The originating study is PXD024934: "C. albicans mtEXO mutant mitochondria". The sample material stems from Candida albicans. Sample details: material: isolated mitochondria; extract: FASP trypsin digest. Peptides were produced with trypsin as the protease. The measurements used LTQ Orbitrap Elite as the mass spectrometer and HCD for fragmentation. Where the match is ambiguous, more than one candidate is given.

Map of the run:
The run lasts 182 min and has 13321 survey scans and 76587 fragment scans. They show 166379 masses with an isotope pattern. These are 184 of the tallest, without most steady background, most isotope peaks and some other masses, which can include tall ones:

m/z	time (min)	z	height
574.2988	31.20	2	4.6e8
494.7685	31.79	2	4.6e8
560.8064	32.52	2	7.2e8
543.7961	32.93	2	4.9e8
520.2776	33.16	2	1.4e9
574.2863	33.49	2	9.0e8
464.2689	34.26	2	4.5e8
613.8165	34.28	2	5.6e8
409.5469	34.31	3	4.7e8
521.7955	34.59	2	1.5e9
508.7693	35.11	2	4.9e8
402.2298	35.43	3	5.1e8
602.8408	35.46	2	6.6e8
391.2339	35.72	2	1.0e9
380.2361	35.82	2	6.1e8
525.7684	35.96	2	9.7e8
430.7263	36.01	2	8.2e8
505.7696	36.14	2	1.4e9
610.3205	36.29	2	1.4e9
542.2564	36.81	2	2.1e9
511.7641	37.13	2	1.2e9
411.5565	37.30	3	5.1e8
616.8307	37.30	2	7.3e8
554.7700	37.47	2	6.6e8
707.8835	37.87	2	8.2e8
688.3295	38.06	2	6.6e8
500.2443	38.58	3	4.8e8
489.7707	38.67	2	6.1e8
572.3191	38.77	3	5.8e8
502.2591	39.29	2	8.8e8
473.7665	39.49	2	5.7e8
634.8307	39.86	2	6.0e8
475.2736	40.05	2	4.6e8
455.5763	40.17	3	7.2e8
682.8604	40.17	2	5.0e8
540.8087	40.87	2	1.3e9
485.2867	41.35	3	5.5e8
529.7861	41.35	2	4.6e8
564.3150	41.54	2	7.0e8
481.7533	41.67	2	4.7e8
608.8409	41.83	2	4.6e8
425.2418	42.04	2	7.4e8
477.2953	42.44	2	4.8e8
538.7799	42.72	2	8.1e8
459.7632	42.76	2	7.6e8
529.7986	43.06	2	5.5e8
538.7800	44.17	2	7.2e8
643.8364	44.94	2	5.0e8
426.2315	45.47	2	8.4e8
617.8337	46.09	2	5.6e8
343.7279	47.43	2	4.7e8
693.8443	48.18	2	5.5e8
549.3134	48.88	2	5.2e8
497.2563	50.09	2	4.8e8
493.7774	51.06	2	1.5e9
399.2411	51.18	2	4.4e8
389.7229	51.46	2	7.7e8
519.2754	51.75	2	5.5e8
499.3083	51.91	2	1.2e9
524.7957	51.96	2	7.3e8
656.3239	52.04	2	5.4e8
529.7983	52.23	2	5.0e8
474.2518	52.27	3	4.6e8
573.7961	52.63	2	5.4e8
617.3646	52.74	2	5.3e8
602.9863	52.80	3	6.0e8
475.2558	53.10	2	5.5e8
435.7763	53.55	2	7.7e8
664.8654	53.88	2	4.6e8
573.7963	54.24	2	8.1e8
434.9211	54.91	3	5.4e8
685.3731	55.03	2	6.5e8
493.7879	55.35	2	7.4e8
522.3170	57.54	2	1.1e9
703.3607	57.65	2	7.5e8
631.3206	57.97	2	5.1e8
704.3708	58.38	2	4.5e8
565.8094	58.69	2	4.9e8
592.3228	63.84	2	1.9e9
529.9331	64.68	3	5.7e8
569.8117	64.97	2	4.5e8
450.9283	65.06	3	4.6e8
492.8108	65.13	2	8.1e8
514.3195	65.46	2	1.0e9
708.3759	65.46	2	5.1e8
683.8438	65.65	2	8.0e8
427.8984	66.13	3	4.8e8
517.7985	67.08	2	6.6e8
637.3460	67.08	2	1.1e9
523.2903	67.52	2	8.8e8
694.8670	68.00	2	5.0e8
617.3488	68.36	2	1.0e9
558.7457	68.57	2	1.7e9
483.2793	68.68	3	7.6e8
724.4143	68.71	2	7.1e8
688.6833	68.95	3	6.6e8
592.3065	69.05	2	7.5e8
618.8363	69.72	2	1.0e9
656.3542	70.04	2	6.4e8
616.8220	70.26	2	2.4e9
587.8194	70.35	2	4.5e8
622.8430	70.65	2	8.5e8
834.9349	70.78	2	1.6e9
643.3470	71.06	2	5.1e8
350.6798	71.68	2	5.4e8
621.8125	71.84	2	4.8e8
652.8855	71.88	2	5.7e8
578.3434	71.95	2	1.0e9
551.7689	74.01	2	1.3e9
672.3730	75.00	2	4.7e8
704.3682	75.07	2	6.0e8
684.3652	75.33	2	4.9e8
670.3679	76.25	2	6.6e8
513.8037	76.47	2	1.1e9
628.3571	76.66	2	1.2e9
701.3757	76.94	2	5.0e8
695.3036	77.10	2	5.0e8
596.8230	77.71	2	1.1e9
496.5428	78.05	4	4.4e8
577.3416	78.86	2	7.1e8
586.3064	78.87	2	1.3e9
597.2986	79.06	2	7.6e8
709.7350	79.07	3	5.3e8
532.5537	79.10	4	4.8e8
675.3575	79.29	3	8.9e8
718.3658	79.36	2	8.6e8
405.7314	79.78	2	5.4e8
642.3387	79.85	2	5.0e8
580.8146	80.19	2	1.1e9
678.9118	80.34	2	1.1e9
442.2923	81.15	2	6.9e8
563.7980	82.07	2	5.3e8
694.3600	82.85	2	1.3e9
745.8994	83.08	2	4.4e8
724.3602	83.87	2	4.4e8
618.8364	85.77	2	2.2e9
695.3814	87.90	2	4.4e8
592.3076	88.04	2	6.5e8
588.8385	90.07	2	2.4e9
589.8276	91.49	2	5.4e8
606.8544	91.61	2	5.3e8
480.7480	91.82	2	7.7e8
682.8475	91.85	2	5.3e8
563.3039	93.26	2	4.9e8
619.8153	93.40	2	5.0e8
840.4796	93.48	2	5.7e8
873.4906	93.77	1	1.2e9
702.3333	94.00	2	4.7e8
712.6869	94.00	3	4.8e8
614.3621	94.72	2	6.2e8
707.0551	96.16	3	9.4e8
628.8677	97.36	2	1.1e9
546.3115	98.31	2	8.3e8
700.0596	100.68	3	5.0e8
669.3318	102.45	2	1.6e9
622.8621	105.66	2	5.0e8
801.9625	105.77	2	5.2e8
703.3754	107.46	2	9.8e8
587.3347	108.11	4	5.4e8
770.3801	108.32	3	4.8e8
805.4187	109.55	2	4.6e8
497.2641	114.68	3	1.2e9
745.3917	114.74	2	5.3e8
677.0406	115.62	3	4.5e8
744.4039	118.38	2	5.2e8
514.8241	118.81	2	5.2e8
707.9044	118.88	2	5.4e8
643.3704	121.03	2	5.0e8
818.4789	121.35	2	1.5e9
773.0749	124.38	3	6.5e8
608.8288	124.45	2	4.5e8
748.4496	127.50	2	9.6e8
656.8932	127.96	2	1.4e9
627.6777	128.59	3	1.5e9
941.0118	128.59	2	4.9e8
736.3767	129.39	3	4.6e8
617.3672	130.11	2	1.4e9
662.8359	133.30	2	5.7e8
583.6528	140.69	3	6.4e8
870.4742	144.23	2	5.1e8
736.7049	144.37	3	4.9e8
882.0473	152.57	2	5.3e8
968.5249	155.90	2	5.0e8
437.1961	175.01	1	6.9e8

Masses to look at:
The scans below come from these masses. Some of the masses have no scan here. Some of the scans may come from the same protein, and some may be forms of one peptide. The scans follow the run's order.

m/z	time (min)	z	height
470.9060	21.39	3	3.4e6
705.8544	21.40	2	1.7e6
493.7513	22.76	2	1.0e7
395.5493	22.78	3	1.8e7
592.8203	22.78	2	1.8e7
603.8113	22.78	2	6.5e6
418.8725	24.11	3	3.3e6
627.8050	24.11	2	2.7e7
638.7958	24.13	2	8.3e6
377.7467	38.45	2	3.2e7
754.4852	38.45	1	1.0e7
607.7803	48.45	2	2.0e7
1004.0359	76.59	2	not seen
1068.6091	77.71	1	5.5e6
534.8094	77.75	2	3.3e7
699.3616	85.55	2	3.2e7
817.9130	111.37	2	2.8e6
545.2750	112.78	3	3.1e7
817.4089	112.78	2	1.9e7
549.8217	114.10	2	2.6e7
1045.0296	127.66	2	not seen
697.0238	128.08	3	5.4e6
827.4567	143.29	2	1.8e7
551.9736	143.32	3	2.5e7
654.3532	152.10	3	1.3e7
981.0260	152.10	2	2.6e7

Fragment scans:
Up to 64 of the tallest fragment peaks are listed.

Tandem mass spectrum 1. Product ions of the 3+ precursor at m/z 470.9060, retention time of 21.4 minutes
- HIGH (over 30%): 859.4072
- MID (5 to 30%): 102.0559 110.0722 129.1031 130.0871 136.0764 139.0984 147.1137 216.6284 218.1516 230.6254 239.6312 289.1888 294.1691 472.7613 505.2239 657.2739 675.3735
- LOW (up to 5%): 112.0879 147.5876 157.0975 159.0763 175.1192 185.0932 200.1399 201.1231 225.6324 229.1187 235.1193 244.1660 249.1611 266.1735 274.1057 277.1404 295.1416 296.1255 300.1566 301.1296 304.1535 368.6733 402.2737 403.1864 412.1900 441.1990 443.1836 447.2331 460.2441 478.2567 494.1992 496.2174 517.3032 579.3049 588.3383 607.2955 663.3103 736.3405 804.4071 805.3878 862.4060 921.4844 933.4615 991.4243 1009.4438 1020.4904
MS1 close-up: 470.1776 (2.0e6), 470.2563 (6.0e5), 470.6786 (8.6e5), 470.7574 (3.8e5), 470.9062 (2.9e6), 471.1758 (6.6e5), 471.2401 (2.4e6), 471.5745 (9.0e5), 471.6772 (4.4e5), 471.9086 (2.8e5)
Fragment ions:
147.1137: y(1) +K
218.1516: y(2) +A
289.1888: y(3) +A
402.2737: y(4) +I
517.3032: y(5) +D
588.3383: y(6) +A
675.3735: y(7) +S
804.4071: y(8) +E
933.4615: y(9) +E
1020.4904: y(10) +S
294.1691: b(2) +RH
147.5876: b(2)^2+
478.2567: b(4) +PS
239.6312: b(4)^2+
607.2955: b(5) +E
304.1535: b(5)^2+
736.3405: b(6) +E
368.6733: b(6)^2+
412.1900: b(7)^2+ +S
1009.4438: b(9) +AD
505.2239: b(9)^2+
129.1031: y(1)-H2O
130.0871: y(1)-NH3
200.1399: y(2)-H2O
201.1231: y(2)-NH3
277.1404: b(2)-NH3
460.2441: b(4)-H2O
230.6254: b(4)-H2O^2+
403.1864: b(7)-H2O^2+
991.4243: b(9)-H2O
496.2174: b(9)-H2O^2+
266.1735: a(2)
579.3049: a(5)
157.0975: int(PS-CO)
159.0763: int(SA)
185.0932: int(PS)
229.1187: int(DI)
235.1193: int(HP)
274.1057: int(SAD)
300.1566: int(ADI)
443.1836: int(PSEE)
102.0559: E immonium
110.0722: H immonium
112.0879: R-NH3 immonium
Peptide call: RHPSEESADIAAK, probability 99%

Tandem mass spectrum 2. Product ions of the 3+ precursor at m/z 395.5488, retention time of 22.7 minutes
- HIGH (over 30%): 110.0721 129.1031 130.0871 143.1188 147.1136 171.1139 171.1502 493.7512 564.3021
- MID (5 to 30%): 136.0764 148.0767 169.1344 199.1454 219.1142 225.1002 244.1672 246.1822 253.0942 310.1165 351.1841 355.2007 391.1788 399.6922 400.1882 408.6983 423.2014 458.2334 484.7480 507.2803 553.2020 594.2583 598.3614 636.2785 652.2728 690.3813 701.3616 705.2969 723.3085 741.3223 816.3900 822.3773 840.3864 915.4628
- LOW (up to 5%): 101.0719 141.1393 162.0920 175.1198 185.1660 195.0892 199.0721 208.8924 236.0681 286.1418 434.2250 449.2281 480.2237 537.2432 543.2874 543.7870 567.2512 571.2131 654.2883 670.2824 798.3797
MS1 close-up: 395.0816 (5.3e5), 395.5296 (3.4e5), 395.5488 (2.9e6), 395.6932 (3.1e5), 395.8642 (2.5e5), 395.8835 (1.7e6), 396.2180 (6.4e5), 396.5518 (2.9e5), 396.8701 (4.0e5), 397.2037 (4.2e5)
Fragment ions:
147.1136: y(1) +K
246.1822: y(2) +V
507.2803: y(5) +SSS
564.3021: y(6) +G
701.3616: y(7) +H
351.1841: y(7)^2+
816.3900: y(8) +D
408.6983: y(8)^2+
915.4628: y(9) +V
458.2334: y(9)^2+
493.7512: y(10)^2+ +A
543.2874: y(11)^2+ +V
199.1454: b(2) +VV
129.1031: y(1)-H2O
130.0871: y(1)-NH3
798.3797: y(8)-H2O
399.6922: y(8)-H2O^2+
400.1882: y(8)-NH3^2+
449.2281: y(9)-H2O^2+
484.7480: y(10)-H2O^2+
171.1502: a(2)
143.1188: int(VA-CO)
171.1139: int(VA)
195.0892: int(HG)
225.1002: int(DH-CO)
253.0942: int(DH)
286.1418: int(AVD)
310.1165: int(DHG)
423.2014: int(AVDH)
110.0721: H immonium
543.7870: y(11)^2+ isotope
Peptide call: VVAVDHGSSSVK, probability 99%

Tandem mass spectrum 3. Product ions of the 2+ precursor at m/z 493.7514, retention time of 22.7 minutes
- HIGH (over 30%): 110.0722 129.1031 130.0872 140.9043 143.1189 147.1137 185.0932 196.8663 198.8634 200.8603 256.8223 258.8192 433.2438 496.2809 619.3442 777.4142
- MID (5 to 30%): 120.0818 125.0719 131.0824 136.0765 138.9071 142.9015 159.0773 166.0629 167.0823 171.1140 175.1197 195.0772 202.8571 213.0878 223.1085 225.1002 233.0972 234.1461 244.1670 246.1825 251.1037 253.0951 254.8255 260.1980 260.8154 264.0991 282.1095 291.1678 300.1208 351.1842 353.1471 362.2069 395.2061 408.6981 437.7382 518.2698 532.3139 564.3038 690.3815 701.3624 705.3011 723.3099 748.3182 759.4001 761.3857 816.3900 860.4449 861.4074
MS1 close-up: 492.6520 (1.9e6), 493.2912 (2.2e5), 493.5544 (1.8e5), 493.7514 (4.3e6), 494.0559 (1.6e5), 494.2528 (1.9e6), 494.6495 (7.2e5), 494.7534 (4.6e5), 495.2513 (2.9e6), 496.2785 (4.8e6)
Against scan 2, the neutral mass is about 198.14 Da lighter. The two peak together, so the shorter may have broken off the longer in the ion source. Shared peaks include scan 2's y(1), y(2), y(6), y(7), y(7)^2+, y(8) and y(8)^2+.
Fragment ions:
147.1137: y(1) +K
246.1825: y(2) +V
564.3038: y(6)
701.3624: y(7) +H
351.1842: y(7)^2+
816.3900: y(8) +D
408.6981: y(8)^2+
171.1140: b(2) +AV
129.1031: y(1)-H2O
130.0872: y(1)-NH3
723.3099: b(8)-H2O
143.1189: a(2)
110.0722: H immonium
Peptide call: AVDHGSSSVK, probability 99%

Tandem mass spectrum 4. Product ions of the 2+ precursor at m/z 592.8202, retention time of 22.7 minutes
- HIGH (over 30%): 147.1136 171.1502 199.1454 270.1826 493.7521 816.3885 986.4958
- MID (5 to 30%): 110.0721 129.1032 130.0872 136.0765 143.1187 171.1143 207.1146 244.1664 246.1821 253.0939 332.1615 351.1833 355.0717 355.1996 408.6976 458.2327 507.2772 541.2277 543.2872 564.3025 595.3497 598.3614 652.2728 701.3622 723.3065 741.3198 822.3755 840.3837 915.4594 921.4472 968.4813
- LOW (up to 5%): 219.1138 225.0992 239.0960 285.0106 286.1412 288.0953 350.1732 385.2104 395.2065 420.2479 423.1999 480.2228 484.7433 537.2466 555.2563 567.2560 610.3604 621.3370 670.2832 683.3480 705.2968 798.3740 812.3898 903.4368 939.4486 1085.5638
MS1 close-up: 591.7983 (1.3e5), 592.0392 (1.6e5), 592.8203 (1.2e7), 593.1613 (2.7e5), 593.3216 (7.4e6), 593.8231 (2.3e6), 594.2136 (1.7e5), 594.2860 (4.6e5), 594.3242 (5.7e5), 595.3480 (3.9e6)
Same neutral mass as scan 2, in a different charge state and at about the same time. Recurring here: scan 2's y(7), y(7)^2+, y(8), y(8)^2+, y(9), y(9)^2+, y(10)^2+ and y(11)^2+.
Fragment ions:
147.1136: y(1) +K
246.1821: y(2) +V
420.2479: y(4) +SS
507.2772: y(5) +S
564.3025: y(6) +G
701.3622: y(7) +H
351.1833: y(7)^2+
816.3885: y(8) +D
408.6976: y(8)^2+
915.4594: y(9) +V
458.2327: y(9)^2+
986.4958: y(10) +A
493.7521: y(10)^2+
1085.5638: y(11) +V
543.2872: y(11)^2+
199.1454: b(2) +VV
270.1826: b(3) +A
621.3370: b(6) +VDH
129.1032: y(1)-H2O
130.0872: y(1)-NH3
683.3480: y(7)-H2O
798.3740: y(8)-H2O
968.4813: y(10)-H2O
484.7433: y(10)-H2O^2+
921.4472: b(10)-H2O
171.1502: a(2)
143.1187: int(VA-CO)
171.1143: int(VA)
225.0992: int(DH-CO)
253.0939: int(DH)
286.1412: int(AVD)
385.2104: int(VAVD)
423.1999: int(AVDH)
110.0721: H immonium
Peptide call: VVAVDHGSSSVK, probability 99%

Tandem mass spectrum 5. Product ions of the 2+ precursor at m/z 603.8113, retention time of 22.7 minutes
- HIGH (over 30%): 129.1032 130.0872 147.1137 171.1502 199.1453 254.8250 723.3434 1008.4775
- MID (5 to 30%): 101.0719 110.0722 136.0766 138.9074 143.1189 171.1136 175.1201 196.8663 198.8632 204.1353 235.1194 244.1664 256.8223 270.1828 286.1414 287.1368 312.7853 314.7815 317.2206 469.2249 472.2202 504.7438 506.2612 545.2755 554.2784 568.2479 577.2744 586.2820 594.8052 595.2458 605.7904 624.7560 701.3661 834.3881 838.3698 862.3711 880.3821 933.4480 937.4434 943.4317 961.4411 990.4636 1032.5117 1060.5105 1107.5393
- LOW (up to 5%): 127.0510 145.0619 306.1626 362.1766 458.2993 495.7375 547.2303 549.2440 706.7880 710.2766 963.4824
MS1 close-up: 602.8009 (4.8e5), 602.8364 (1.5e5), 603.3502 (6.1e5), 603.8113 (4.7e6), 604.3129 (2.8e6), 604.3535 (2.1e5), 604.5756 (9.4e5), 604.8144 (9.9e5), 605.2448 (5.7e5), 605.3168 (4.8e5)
Against scan 4, this peptide measures about 21.98 Da heavier. The peaks in common include scan 4's b(2), b(3), y(1) and y(7). Shifted by that mass, divided by the ion's charge: that scan's y(8) to 838.3698, y(9) to 937.4434, y(9)^2+ to 469.2249, y(10) to 1008.4775, y(10)^2+ to 504.7438.
Fragment ions:
147.1137: y(1) +K
701.3661: y(7)
838.3698: y(8) +D(+21.98)
937.4434: y(9) +V
469.2249: y(9)^2+
1008.4775: y(10) +A
504.7438: y(10)^2+
1107.5393: y(11) +V
554.2784: y(11)^2+
199.1453: b(2) +VV
270.1828: b(3) +A
506.2612: b(5) +VD(+21.98)
961.4411: b(10)
1060.5105: b(11) +V
129.1032: y(1)-H2O
130.0872: y(1)-NH3
990.4636: y(10)-H2O
495.7375: y(10)-H2O^2+
545.2755: y(11)-H2O^2+
943.4317: b(10)-H2O
472.2202: b(10)-H2O^2+
171.1502: a(2)
933.4480: a(10)
1032.5117: a(11)
594.8052: prec-H2O^2+
127.0510: int(GS-H2O)
143.1189: int(VA-CO)
145.0619: int(GS)
171.1136: int(VA)
110.0722: H immonium
Peptide call: VVAVDHGSSSVK plus a sodium ion in place of a proton (+21.982 Da), site not determined, probability 90%

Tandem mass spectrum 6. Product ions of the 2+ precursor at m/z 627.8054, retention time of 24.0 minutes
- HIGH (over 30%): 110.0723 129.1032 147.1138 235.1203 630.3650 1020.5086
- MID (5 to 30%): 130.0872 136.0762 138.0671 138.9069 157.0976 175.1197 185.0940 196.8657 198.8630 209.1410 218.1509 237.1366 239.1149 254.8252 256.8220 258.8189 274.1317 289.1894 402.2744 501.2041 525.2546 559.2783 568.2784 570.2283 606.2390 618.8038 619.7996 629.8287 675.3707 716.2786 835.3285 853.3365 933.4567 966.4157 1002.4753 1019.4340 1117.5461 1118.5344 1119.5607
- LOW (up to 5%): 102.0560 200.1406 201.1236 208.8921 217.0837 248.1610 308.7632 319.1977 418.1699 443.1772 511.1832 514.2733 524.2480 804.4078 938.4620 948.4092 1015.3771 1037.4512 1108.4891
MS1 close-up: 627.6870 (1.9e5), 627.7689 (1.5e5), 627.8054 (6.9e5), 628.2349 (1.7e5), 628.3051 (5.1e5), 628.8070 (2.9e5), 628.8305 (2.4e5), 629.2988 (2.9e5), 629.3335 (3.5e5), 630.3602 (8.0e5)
Relative to scan 1, this peptide measures about 156.10 Da lighter. Recurring here: scan 1's y(1), y(2), y(3), y(4), y(7), y(8), y(9) and y(10). Moved by the same mass: scan 1's b(9) to 853.3365 (b(8) here).
Fragment ions:
147.1138: y(1) +K
218.1509: y(2) +A
289.1894: y(3) +A
402.2744: y(4) +I
675.3707: y(7) +SAD
804.4078: y(8) +E
933.4567: y(9) +E
1020.5086: y(10) +S
1117.5461: y(11) +P
559.2783: y(11)^2+
235.1203: b(2) +HP
853.3365: b(8)
966.4157: b(9) +I
1037.4512: b(10) +A
1108.4891: b(11) +A
129.1032: y(1)-H2O
130.0872: y(1)-NH3
200.1406: y(2)-H2O
201.1236: y(2)-NH3
1002.4753: y(10)-H2O
835.3285: b(8)-H2O
418.1699: b(8)-H2O^2+
948.4092: b(9)-H2O
1019.4340: b(10)-H2O
618.8038: prec-H2O^2+
157.0976: int(PS-CO)
185.0940: int(PS)
217.0837: int(SE)
443.1772: int(PSEE)
102.0560: E immonium
110.0723: H immonium
Peptide call: HPSEESADIAAK, probability 99%

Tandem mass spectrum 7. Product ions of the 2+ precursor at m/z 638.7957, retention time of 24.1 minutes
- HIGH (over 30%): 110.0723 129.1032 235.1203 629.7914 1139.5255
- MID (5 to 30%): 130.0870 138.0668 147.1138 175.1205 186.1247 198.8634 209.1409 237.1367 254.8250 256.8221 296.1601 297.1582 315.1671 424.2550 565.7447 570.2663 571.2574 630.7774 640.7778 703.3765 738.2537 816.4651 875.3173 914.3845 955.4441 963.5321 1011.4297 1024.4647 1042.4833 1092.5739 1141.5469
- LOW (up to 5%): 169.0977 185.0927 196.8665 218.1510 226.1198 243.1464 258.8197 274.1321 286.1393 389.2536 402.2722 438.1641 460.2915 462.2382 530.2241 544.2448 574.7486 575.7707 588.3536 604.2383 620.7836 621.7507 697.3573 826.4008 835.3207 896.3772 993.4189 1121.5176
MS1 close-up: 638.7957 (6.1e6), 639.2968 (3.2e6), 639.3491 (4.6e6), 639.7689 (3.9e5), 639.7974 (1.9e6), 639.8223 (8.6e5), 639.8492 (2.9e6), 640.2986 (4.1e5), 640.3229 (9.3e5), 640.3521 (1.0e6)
Compared with scan 6, the neutral mass is about 21.98 Da heavier. Shared peaks include that scan's b(2), y(1), y(2) and y(4). Moved by the same mass: that scan's b(8) to 875.3173, y(7) to 697.3573, y(8) to 826.4008, y(9) to 955.4441, y(10) to 1042.4833.
Fragment ions:
147.1138: y(1) +K
218.1510: y(2) +A
402.2722: y(4) +IA
697.3573: y(7) +SAD(+21.98)
826.4008: y(8) +E
955.4441: y(9) +E
1042.4833: y(10) +S
1139.5255: y(11) +P
570.2663: y(11)^2+
235.1203: b(2) +HP
875.3173: b(8)
438.1641: b(8)^2+
530.2241: b(10)^2+ +IA
565.7447: b(11)^2+ +A
129.1032: y(1)-H2O
130.0870: y(1)-NH3
1024.4647: y(10)-H2O
1121.5176: y(11)-H2O
629.7914: prec-H2O^2+
185.0927: int(PS)
110.0723: H immonium
Peptide call: HPSEESADIAAK and a sodium ion in place of a proton (+21.982 Da), position not fixed by the fragments, probability 90%

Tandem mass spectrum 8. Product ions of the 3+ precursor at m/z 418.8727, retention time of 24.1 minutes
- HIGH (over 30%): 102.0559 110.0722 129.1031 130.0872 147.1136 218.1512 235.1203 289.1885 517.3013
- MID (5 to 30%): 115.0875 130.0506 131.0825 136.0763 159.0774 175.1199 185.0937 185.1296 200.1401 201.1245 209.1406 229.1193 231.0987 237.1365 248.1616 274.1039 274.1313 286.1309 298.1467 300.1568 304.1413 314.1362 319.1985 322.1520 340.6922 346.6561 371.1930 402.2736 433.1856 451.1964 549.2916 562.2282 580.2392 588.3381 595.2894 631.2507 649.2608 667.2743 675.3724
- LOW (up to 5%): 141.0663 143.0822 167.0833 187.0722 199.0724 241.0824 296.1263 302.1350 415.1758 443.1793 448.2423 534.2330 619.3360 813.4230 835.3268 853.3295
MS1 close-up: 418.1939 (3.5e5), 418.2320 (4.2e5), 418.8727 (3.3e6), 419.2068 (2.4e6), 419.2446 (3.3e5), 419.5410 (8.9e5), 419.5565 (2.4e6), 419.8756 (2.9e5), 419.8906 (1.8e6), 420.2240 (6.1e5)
Same neutral mass as scan 6, in a different charge state and at about the same time. The peaks in common include that scan's b(2), b(8), y(1), y(2), y(3), y(4) and y(7).
Fragment ions:
147.1136: y(1) +K
218.1512: y(2) +A
289.1885: y(3) +A
402.2736: y(4) +I
517.3013: y(5) +D
588.3381: y(6) +A
675.3724: y(7) +S
235.1203: b(2) +HP
322.1520: b(3) +S
451.1964: b(4) +E
580.2392: b(5) +E
667.2743: b(6) +S
853.3295: b(8) +AD
129.1031: y(1)-H2O
130.0872: y(1)-NH3
200.1401: y(2)-H2O
201.1245: y(2)-NH3
304.1413: b(3)-H2O
433.1856: b(4)-H2O
562.2282: b(5)-H2O
649.2608: b(6)-H2O
835.3268: b(8)-H2O
115.0875: int(AA-CO)
131.0825: int(SA-CO)
141.0663: int(SA-H2O)
143.0822: int(AA)
159.0774: int(SA)
167.0833: int(PS-H2O)
185.0937: int(PS)
185.1296: int(IA)
187.0722: int(AD)
229.1193: int(DI)
274.1039: int(SAD)
296.1263: int(PSE-H2O)
300.1568: int(ADI)
314.1362: int(PSE)
371.1930: int(ADIA)
443.1793: int(PSEE)
102.0559: E immonium
110.0722: H immonium
Peptide call: HPSEESADIAAK, probability 99%

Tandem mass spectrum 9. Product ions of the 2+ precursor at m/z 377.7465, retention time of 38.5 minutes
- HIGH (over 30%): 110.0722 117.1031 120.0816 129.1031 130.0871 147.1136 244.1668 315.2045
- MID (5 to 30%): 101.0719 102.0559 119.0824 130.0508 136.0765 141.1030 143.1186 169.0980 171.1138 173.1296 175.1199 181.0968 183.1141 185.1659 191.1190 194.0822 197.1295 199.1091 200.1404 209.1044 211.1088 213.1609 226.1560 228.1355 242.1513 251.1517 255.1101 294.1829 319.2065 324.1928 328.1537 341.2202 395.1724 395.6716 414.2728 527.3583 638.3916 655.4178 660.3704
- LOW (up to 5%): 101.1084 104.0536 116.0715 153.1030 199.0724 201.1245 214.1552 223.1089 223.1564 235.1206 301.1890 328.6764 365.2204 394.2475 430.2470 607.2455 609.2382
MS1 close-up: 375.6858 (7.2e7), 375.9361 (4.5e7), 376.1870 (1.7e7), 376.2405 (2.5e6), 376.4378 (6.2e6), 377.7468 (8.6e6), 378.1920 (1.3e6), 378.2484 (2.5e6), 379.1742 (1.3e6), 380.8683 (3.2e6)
Fragment ions:
147.1136: y(1) +K
244.1668: y(2) +P
315.2045: y(3) +A
414.2728: y(4) +V
527.3583: y(5) +L
655.4178: y(6) +Q
228.1355: b(2) +VQ
341.2202: b(3) +L
129.1031: y(1)-H2O
130.0871: y(1)-NH3
226.1560: y(2)-H2O
638.3916: y(6)-NH3
211.1088: b(2)-NH3
324.1928: b(3)-NH3
200.1404: a(2)
141.1030: int(AP-CO)
143.1186: int(VA-CO)
169.0980: int(AP)
171.1138: int(VA)
185.1659: int(LV-CO)
213.1609: int(LV)
214.1552: int(QL-CO)
242.1513: int(QL)
101.0719: Q immonium
101.1084: K immonium
Peptide call: VQLVAPK, probability 99%

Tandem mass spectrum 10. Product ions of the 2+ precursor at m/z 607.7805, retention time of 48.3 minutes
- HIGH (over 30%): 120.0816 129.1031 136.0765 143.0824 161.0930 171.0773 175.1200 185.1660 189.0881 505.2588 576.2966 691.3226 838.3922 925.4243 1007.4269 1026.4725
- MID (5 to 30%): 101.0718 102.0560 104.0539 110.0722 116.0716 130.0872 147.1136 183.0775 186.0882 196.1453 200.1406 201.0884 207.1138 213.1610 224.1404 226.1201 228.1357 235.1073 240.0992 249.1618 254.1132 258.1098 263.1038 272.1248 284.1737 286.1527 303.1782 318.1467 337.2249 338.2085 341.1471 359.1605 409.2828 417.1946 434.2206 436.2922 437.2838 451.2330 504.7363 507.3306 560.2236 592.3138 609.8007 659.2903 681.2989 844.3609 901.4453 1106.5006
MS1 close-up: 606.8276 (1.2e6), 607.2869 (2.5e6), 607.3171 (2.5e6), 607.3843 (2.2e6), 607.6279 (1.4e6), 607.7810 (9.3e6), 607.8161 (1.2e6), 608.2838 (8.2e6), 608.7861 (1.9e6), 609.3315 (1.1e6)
Fragment ions:
175.1200: y(1) +R
303.1782: y(2) +Q
434.2206: y(3) +M
505.2588: y(4) +A
576.2966: y(5) +A
691.3226: y(6) +D
838.3922: y(7) +F
925.4243: y(8) +S
1026.4725: y(9) +T
189.0881: b(2) +TS
286.1527: y(2)-NH3
417.1946: y(3)-NH3
504.7363: y(9)-H2O^2+
171.0773: b(2)-H2O
272.1248: b(3)-H2O
359.1605: b(4)-H2O
161.0930: a(2)
143.0824: int(AA)
207.1138: int(SF-CO)
235.1073: int(SF)
258.1098: int(DAA)
263.1038: int(FD)
101.0718: Q immonium
104.0539: M immonium
120.0816: F immonium
Peptide call: TSTSFDAAMQR, probability 99%

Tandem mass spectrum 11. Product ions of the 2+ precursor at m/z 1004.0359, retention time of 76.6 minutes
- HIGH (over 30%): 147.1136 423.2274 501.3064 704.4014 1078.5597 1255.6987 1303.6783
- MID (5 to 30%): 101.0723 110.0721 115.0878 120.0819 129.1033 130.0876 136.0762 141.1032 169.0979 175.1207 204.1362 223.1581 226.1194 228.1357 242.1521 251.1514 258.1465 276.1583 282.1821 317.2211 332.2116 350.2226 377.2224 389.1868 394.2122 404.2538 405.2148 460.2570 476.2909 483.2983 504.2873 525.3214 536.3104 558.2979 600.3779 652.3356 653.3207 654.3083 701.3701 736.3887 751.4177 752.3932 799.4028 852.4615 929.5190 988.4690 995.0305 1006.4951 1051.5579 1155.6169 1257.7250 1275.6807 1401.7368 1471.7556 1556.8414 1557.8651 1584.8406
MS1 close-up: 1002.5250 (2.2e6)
Fragment ions:
147.1136: y(1) +K
276.1583: y(2) +E
423.2274: y(3) +F
536.3104: y(4) +I
704.4014: y(6) +PA
929.5190: y(8) +PQ
1155.6169: y(10) +PE
525.3214: b(5)
751.4177: b(7) +PE
852.4615: b(8) +T
1078.5597: b(10) +PE
1303.6783: b(12) +PQ
652.3356: b(12)^2+
1471.7556: b(14) +PA
736.3887: b(14)^2+
1584.8406: b(15) +I
129.1033: y(1)-H2O
130.0876: y(1)-NH3
258.1465: y(2)-H2O
405.2148: y(3)-H2O
1275.6807: a(12)
995.0305: prec-H2O^2+
141.1032: int(AP-CO)
169.0979: int(AP)
226.1194: int(PQ)
282.1821: int(LAP)
394.2122: int(PQPA)
558.2979: int(PAIFE)
101.0723: Q immonium
120.0819: F immonium
Peptide call: RPSLAPETPEPQPAIFEK, probability 99%

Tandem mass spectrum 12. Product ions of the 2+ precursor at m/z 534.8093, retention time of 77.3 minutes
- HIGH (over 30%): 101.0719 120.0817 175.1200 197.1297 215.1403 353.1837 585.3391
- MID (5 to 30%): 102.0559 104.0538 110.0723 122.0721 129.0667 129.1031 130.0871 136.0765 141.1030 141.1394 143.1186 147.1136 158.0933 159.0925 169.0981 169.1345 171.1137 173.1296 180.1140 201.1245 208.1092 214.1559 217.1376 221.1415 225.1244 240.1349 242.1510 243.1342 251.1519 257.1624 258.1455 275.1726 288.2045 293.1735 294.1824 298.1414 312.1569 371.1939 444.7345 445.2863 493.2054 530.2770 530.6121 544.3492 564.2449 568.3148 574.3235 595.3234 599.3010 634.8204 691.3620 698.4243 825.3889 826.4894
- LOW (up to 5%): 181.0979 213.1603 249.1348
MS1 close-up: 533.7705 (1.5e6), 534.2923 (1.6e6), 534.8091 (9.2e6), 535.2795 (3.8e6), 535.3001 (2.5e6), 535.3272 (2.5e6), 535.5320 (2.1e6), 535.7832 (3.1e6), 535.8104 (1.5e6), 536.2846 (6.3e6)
Fragment ions:
175.1200: y(1) +R
288.2045: y(2) +I
585.3391: y(5) +PAE
293.1735: y(5)^2+
698.4243: y(6) +I
826.4894: y(7) +Q
243.1342: b(2) +EL
371.1939: b(3) +Q
158.0933: y(1)-NH3
568.3148: y(5)-NH3
225.1244: b(2)-H2O
353.1837: b(3)-H2O
102.0559: a(1)
215.1403: a(2)
298.1414: int(PAE)
101.0719: Q immonium
Peptide call: ELQIPAEIR, probability 99%

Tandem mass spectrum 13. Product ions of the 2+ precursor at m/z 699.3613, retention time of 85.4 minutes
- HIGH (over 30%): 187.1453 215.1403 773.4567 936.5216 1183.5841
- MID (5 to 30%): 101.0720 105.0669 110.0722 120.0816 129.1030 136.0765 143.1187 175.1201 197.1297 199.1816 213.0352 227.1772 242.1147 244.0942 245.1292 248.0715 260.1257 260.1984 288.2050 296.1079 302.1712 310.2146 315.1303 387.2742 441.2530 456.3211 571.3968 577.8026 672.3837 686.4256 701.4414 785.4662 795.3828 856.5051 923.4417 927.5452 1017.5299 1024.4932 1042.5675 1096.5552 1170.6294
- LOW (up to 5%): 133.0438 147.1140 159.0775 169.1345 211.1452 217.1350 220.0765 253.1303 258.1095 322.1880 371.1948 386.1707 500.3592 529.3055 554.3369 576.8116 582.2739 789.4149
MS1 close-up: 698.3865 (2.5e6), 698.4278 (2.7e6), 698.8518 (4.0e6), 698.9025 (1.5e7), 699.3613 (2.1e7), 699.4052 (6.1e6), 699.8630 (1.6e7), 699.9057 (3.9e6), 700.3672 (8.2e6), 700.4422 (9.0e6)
Fragment ions:
175.1201: y(1) +R
288.2050: y(2) +L
387.2742: y(3) +V
500.3592: y(4) +I
571.3968: y(5) +A
686.4256: y(6) +D
773.4567: y(7) +S
936.5216: y(8) +Y
1096.5552: y(9) +C(+57.02)
1183.5841: y(10) +S
215.1403: b(2) +TL
302.1712: b(3) +S
197.1297: b(2)-H2O
187.1453: a(2)
220.0765: int(SC(+57.02)-CO)
248.0715: int(SC(+57.02))
133.0438: C(cam) immonium
136.0765: Y immonium
Peptide call: TLSC(+57.02)YSDAIVLR, probability 99%
Another precursor seems to contribute: IIQDAAIGNVLNR (2+, m/z 698.90): b(2) 227.1772, y(6) 672.3837, y(7) 785.4662, y(8) 856.5051, y(9) 927.5452, y(10) 1042.5675, y(11) 1170.6294

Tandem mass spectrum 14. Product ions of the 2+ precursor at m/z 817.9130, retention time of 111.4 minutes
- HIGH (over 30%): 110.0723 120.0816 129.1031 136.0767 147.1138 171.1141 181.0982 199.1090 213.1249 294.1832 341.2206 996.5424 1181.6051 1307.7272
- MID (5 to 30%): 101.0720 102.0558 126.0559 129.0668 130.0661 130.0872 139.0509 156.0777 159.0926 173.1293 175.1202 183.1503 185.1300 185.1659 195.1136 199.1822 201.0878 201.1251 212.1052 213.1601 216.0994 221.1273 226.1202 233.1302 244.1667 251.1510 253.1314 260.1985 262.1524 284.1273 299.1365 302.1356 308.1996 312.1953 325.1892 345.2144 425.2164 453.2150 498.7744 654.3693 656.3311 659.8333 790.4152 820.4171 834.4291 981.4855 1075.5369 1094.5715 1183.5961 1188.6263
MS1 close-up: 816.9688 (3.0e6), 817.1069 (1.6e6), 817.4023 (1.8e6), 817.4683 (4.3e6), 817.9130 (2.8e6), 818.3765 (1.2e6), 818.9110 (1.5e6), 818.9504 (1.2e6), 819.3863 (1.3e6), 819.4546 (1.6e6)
Fragment ions:
175.1202: y(1) +R
834.4291: y(7)
981.4855: y(8) +F
1094.5715: y(9) +L
1181.6051: y(10) +S
659.8333: y(11)^2+ +H
453.2150: b(4)
425.2164: a(4)
101.0720: Q immonium
102.0558: E immonium
110.0723: H immonium
120.0816: F immonium
Peptide call: SDLHSLFTVAQEMR with an M+1 precursor, probability 75%

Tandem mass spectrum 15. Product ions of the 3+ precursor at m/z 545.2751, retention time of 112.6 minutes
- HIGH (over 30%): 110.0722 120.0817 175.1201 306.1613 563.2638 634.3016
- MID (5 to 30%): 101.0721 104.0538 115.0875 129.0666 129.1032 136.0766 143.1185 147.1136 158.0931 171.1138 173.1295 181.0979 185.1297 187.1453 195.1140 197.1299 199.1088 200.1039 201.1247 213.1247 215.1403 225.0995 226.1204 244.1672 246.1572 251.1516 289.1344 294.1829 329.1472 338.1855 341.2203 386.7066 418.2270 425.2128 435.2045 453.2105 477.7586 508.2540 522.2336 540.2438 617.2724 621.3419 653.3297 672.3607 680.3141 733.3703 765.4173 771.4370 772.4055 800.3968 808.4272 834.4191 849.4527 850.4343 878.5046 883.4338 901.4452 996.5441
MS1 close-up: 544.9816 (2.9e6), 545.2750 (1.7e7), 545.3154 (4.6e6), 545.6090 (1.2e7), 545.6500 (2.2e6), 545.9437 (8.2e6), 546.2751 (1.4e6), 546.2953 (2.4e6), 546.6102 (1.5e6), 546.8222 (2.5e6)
Fragment ions:
175.1201: y(1) +R
306.1613: y(2) +M
435.2045: y(3) +E
563.2638: y(4) +Q
634.3016: y(5) +A
733.3703: y(6) +V
834.4191: y(7) +T
453.2105: b(4)
540.2438: b(5) +S
653.3297: b(6) +L
800.3968: b(7) +F
901.4452: b(8) +T
158.0931: y(1)-NH3
289.1344: y(2)-NH3
617.2724: y(5)-NH3
522.2336: b(5)-H2O
883.4338: b(8)-H2O
772.4055: a(7)
143.1185: int(VA-CO)
171.1138: int(VA)
173.1295: int(SL-CO)
200.1039: int(AQ)
201.1247: int(SL)
225.0995: int(HS)
251.1516: int(LH)
329.1472: int(AQE)
338.1855: int(LHS)
101.0721: Q immonium
104.0538: M immonium
110.0722: H immonium
120.0817: F immonium
Peptide call: SDLHSLFTVAQEMR, probability 99%

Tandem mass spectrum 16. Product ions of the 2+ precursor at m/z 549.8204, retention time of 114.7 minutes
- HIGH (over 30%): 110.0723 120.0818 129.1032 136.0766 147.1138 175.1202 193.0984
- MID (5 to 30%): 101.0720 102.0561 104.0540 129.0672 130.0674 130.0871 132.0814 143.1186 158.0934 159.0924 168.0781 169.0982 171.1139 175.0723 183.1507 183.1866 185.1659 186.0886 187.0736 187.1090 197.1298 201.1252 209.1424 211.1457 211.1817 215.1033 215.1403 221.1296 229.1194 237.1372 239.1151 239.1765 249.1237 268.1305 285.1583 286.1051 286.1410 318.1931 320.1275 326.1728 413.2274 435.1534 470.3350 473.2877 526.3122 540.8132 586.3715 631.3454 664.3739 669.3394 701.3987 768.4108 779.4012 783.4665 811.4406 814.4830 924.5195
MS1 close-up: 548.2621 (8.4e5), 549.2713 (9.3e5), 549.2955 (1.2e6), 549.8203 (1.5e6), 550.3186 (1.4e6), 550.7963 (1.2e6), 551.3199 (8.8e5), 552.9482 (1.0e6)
Fragment ions:
175.1202: y(1) +R
473.2877: y(4) +LQG
586.3715: y(5) +L
701.3987: y(6) +D
814.4830: y(7) +L
186.0886: b(2) +QG
285.1583: b(3) +V
924.5195: b(9)
168.0781: b(2)-H2O
268.1305: b(3)-NH3
101.0720: a(1)
158.0934: a(2)
540.8132: prec-H2O^2+
Peptide call: QGVLDLLQGR, probability 99%

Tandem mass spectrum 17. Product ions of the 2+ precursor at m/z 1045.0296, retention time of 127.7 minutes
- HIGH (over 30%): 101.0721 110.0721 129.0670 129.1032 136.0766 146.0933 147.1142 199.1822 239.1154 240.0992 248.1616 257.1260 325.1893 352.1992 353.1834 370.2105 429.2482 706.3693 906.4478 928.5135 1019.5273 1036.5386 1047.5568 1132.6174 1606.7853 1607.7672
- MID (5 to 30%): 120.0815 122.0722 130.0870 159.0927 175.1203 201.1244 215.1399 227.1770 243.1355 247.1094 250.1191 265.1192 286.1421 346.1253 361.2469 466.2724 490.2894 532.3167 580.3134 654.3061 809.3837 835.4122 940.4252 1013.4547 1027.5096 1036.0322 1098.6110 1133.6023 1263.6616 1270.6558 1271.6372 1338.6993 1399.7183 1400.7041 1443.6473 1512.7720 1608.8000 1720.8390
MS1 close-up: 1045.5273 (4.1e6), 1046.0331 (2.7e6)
Fragment ions:
147.1142: y(1) +K
248.1616: y(2) +T
361.2469: y(3) +L
490.2894: y(4) +E
706.3693: y(6) +SE
835.4122: y(7) +E
906.4478: y(8) +A
1019.5273: y(9) +I
1132.6174: y(10) +L
1263.6616: y(11) +M
1606.7853: y(14) +DNN
257.1260: b(2) +QQ
370.2105: b(3) +L
129.1032: y(1)-H2O
130.0870: y(1)-NH3
239.1154: b(2)-H2O
240.0992: b(2)-NH3
352.1992: b(3)-H2O
353.1834: b(3)-NH3
466.2724: b(4)-NH3
580.3134: b(5)-H2O
809.3837: b(7)-NH3
940.4252: b(8)-NH3
101.0721: a(1)
1036.0322: prec-H2O^2+
199.1822: int(LI-CO)
215.1399: int(LT)
227.1770: int(LI)
243.1355: int(EL)
346.1253: int(ESE)
1036.5386: prec-H2O^2+ isotope
Peptide call: QQLIDNNMLIAESEELTK, probability 99%

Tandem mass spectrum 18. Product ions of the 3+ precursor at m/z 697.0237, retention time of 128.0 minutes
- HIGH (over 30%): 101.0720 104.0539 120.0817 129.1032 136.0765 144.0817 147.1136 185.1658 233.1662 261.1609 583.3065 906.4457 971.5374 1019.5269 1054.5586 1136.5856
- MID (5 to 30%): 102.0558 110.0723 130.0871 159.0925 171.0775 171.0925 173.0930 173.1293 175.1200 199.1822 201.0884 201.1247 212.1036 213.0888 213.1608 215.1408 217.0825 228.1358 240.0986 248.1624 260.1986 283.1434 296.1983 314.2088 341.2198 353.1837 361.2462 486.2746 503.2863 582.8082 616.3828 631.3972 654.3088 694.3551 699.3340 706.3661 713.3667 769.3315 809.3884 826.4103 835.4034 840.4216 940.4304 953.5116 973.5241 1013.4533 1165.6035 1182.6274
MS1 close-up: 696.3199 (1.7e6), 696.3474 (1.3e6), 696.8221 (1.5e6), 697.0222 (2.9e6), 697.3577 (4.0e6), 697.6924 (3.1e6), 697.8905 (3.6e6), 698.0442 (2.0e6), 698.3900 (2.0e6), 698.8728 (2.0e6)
The same neutral mass as scan 17, at another charge and at about the same time. Shared peaks include that scan's y(1), y(2), y(3), y(6), y(7), y(8) and y(9).
Fragment ions:
147.1136: y(1) +K
248.1624: y(2) +T
361.2462: y(3) +L
706.3661: y(6) +SEE
835.4034: y(7) +E
906.4457: y(8) +A
1019.5269: y(9) +I
826.4103: b(7)
129.1032: y(1)-H2O
130.0871: y(1)-NH3
240.0986: b(2)-NH3
353.1837: b(3)-NH3
694.3551: b(6)-H2O
809.3884: b(7)-NH3
940.4304: b(8)-NH3
1165.6035: b(10)-H2O
101.0720: a(1)
102.0558: E immonium
104.0539: M immonium
Peptide call: QQLIDNNMLIAESEELTK, probability 90%

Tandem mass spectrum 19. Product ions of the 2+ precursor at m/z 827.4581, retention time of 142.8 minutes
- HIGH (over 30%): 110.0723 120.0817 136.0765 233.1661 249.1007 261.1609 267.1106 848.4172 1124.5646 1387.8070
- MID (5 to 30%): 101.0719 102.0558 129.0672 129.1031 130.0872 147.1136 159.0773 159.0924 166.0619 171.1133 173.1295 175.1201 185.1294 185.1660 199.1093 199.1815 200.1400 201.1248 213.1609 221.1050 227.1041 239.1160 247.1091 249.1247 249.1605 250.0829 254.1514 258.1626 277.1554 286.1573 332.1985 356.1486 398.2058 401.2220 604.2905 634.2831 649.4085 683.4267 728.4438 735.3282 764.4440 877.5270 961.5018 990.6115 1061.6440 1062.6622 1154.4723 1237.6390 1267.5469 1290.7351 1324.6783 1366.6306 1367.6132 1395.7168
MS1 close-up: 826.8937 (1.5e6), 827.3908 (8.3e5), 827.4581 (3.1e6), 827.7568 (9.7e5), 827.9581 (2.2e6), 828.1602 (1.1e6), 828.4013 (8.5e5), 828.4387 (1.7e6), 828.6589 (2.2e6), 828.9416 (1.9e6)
Fragment ions:
175.1201: y(1) +R
649.4085: y(5)
764.4440: y(6) +D
877.5270: y(7) +L
990.6115: y(8) +L
1061.6440: y(9) +A
1387.8070: y(12) +PTQ
267.1106: b(2) +EH
249.1007: b(2)-H2O
102.0558: a(1)
239.1160: a(2)
398.2058: int(PTQA)
101.0719: Q immonium
110.0723: H immonium
120.0817: F immonium
Peptide call: EHPTQALLDLFTIR, probability 99%
Another precursor seems to contribute: FLASLYILTSEEGGR (2+, m/z 828.44): b(2) 261.1609, b(3) 332.1985, y(6) 634.2831, y(7) 735.3282, y(8) 848.4172, y(9) 961.5018, y(10) 1124.5646, y(12) 1324.6783, y(13) 1395.7168

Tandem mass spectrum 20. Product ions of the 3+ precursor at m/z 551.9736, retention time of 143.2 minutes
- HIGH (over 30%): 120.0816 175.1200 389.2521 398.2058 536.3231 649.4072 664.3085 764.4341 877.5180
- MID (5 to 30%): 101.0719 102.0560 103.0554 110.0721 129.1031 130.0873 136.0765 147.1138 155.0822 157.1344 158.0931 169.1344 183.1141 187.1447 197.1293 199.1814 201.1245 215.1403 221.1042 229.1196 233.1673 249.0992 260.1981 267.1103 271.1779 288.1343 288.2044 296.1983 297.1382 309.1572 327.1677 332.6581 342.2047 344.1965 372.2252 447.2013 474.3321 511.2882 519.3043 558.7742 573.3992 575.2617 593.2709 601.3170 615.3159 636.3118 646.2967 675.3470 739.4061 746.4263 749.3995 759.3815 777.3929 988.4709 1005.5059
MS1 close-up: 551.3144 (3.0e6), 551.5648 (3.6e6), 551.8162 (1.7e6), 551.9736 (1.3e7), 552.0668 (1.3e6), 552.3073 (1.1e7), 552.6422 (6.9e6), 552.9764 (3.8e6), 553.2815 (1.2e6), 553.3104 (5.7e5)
Same neutral mass as scan 19, at another charge and at about the same time. The peaks in common include scan 19's b(2), y(1), y(5), y(6) and y(7).
Fragment ions:
175.1200: y(1) +R
288.2044: y(2) +I
389.2521: y(3) +T
536.3231: y(4) +F
649.4072: y(5) +L
764.4341: y(6) +D
877.5180: y(7) +L
267.1103: b(2) +EH
593.2709: b(5) +PTQ
297.1382: b(5)^2+
664.3085: b(6) +A
332.6581: b(6)^2+
777.3929: b(7) +L
1005.5059: b(9) +LD
158.0931: y(1)-NH3
271.1779: y(2)-NH3
372.2252: y(3)-NH3
746.4263: y(6)-H2O
249.0992: b(2)-H2O
447.2013: b(4)-H2O
575.2617: b(5)-H2O
288.1343: b(5)-H2O^2+
646.2967: b(6)-H2O
759.3815: b(7)-H2O
988.4709: b(9)-NH3
675.3470: b(12)-NH3^2+
102.0560: a(1)
636.3118: a(6)
749.3995: a(7)
187.1447: int(TI-CO)
197.1293: int(TI-H2O)
201.1245: int(LD-CO)
215.1403: int(TI)
229.1196: int(LD)
309.1572: int(PTQ-H2O)
327.1677: int(PTQ)
342.2047: int(LLD)
398.2058: int(PTQA)
511.2882: int(PTQAL)
101.0719: Q immonium
110.0721: H immonium
120.0816: F immonium
Peptide call: EHPTQALLDLFTIR, probability 99%

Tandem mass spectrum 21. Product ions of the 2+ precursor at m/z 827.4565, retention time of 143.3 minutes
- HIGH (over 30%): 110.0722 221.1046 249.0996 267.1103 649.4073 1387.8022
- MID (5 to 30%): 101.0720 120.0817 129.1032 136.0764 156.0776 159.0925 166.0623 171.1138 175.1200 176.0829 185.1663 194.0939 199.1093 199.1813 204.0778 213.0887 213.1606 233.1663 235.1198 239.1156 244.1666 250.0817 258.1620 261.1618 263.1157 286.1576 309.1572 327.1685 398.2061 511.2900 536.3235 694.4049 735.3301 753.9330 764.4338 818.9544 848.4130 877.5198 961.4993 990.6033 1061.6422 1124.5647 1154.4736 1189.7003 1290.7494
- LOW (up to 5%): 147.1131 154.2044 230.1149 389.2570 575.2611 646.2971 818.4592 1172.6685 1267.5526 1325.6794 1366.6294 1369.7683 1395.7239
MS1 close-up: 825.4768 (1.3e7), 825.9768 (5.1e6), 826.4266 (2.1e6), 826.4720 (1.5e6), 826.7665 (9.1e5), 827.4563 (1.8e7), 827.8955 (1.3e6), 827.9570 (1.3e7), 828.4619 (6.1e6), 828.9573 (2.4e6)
Same neutral mass as scan 20, at another charge and at about the same time. Shared peaks include scan 20's b(2), y(1), y(3), y(4), y(5), y(6) and y(7).
Fragment ions:
175.1200: y(1) +R
389.2570: y(3) +TI
536.3235: y(4) +F
649.4073: y(5) +L
764.4338: y(6) +D
877.5198: y(7) +L
990.6033: y(8) +L
1061.6422: y(9) +A
1189.7003: y(10) +Q
1290.7494: y(11) +T
1387.8022: y(12) +P
694.4049: y(12)^2+
267.1103: b(2) +EH
1172.6685: y(10)-NH3
753.9330: y(13)-H2O^2+
249.0996: b(2)-H2O
575.2611: b(5)-H2O
646.2971: b(6)-H2O
239.1156: a(2)
818.4592: prec-H2O^2+
171.1138: int(PT-CO)
199.1093: int(PT)
230.1149: int(TQ)
235.1198: int(HP)
309.1572: int(PTQ-H2O)
327.1685: int(PTQ)
398.2061: int(PTQA)
511.2900: int(PTQAL)
101.0720: Q immonium
110.0722: H immonium
120.0817: F immonium
818.9544: prec-H2O^2+ isotope
Peptide call: EHPTQALLDLFTIR, probability 99%
Another precursor seems to contribute: FLASLYILTSEEGGR (2+, m/z 828.44): b(2) 261.1618, y(7) 735.3301, y(8) 848.4130, y(9) 961.4993, y(10) 1124.5647, y(13) 1395.7239

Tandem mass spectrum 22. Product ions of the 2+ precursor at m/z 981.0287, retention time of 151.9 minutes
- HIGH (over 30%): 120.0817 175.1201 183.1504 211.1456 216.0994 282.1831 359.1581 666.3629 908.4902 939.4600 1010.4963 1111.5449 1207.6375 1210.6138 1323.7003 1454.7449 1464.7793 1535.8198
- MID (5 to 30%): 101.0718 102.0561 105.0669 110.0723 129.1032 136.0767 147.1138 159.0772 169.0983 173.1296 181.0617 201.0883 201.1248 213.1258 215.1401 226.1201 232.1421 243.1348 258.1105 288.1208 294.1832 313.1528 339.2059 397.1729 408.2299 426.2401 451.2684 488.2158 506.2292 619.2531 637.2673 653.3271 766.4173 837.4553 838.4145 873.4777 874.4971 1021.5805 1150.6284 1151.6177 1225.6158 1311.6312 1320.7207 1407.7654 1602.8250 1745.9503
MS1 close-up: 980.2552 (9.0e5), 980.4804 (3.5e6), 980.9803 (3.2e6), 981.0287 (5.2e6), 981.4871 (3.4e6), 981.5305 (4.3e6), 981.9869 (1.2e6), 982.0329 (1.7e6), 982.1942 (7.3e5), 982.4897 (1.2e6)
Fragment ions:
175.1201: y(1) +R
451.2684: y(3) +YI
653.3271: y(5) +SD
766.4173: y(6) +L
837.4553: y(7) +A
908.4902: y(8) +A
1021.5805: y(9) +I
1150.6284: y(10) +E
1207.6375: y(11) +G
1320.7207: y(12) +L
1407.7654: y(13) +S
1464.7793: y(14) +G
1535.8198: y(15) +A
1745.9503: y(17) +PI
873.4777: y(17)^2+
216.0994: b(2) +SQ
313.1528: b(3) +P
426.2401: b(4) +I
408.2299: b(4)-H2O
282.1831: int(PIA)
339.2059: int(QPI)
101.0718: Q immonium
102.0561: E immonium
136.0767: Y immonium
Peptide call: SQPIAGSLGEIAALSDYIR, probability 99%

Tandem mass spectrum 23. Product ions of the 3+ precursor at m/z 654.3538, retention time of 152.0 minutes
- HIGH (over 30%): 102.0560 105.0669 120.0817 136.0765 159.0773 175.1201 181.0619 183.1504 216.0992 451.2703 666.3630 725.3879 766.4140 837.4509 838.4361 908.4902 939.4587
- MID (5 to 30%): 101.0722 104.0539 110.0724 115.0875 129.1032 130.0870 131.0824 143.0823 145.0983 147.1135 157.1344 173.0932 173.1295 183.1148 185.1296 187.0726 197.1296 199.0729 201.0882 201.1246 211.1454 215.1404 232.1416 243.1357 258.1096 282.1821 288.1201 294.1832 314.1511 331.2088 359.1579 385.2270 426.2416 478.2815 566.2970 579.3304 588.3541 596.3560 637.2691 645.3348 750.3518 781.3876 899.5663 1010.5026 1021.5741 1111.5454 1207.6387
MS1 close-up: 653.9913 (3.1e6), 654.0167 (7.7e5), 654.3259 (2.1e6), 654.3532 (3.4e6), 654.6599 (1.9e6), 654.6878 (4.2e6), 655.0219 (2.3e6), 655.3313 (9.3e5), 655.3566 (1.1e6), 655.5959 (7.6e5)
The same neutral mass as scan 22, in a different charge state and at about the same time. Recurring here: scan 22's b(4), y(1), y(3), y(6), y(7), y(8), y(9) and y(11).
Fragment ions:
175.1201: y(1) +R
451.2703: y(3) +YI
566.2970: y(4) +D
766.4140: y(6) +LS
837.4509: y(7) +A
908.4902: y(8) +A
1021.5741: y(9) +I
1207.6387: y(11) +GE
216.0992: b(2) +SQ
426.2416: b(4) +PI
199.0729: b(2)-NH3
282.1821: int(PIA)
101.0722: Q immonium
102.0560: E immonium
136.0765: Y immonium
Peptide call: SQPIAGSLGEIAALSDYIR, probability 99%

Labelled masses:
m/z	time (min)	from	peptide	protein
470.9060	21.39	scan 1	RHPSEESADIAAK	URA2
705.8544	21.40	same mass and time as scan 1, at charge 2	RHPSEESADIAAK	URA2
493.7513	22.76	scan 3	AVDHGSSSVK	URA2
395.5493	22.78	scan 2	VVAVDHGSSSVK	URA2
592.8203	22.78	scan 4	VVAVDHGSSSVK	URA2
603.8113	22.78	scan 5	VVAVDHGSSSVK with a sodium ion in place of a proton (+21.982 Da) (unlocalised)	URA2
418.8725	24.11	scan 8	HPSEESADIAAK	URA2
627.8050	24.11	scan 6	HPSEESADIAAK	URA2
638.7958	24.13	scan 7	HPSEESADIAAK, carrying a sodium ion in place of a proton (+21.982 Da) at an undetermined site	URA2
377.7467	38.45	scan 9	VQLVAPK	URA2
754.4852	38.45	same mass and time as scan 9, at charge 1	VQLVAPK	URA2
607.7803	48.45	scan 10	TSTSFDAAMQR	URA2
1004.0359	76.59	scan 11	RPSLAPETPEPQPAIFEK	URA2
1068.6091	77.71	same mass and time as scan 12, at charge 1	ELQIPAEIR	URA2
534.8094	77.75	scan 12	ELQIPAEIR	URA2
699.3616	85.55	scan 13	TLSC(+57.02)YSDAIVLR	URA2
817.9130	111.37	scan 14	SDLHSLFTVAQEMR with an M+1 precursor (uncertain)	URA2, if the peptide is right
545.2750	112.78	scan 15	SDLHSLFTVAQEMR	URA2
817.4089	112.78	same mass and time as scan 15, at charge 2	SDLHSLFTVAQEMR	URA2
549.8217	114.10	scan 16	QGVLDLLQGR	URA2
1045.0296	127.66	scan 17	QQLIDNNMLIAESEELTK	URA2
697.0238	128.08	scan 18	QQLIDNNMLIAESEELTK	URA2
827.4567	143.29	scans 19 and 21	EHPTQALLDLFTIR	URA2
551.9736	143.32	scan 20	EHPTQALLDLFTIR	URA2
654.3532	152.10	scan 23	SQPIAGSLGEIAALSDYIR	URA2
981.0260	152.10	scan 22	SQPIAGSLGEIAALSDYIR	URA2

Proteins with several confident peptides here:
- Scans 1, 2, 3, 4, 5, 6, 7, 8, 9, 10, 11, 12, 13, 15, 16, 17, 18, 19, 20, 21, 22 and 23: 14 peptides of Pyrimidine-specific carbamoyl phosphate synthase-aspartate carbamoyl transferase (URA2, A0A1D8PTD1). These scans cover residues 1863-1880, 1887-1905, 1924-1937, 1943-1952, 1965-1975, 1980-1991, 2002-2025, 2040-2053 and 2090-2123 of its 2216 residues. Scan 14 may belong here too.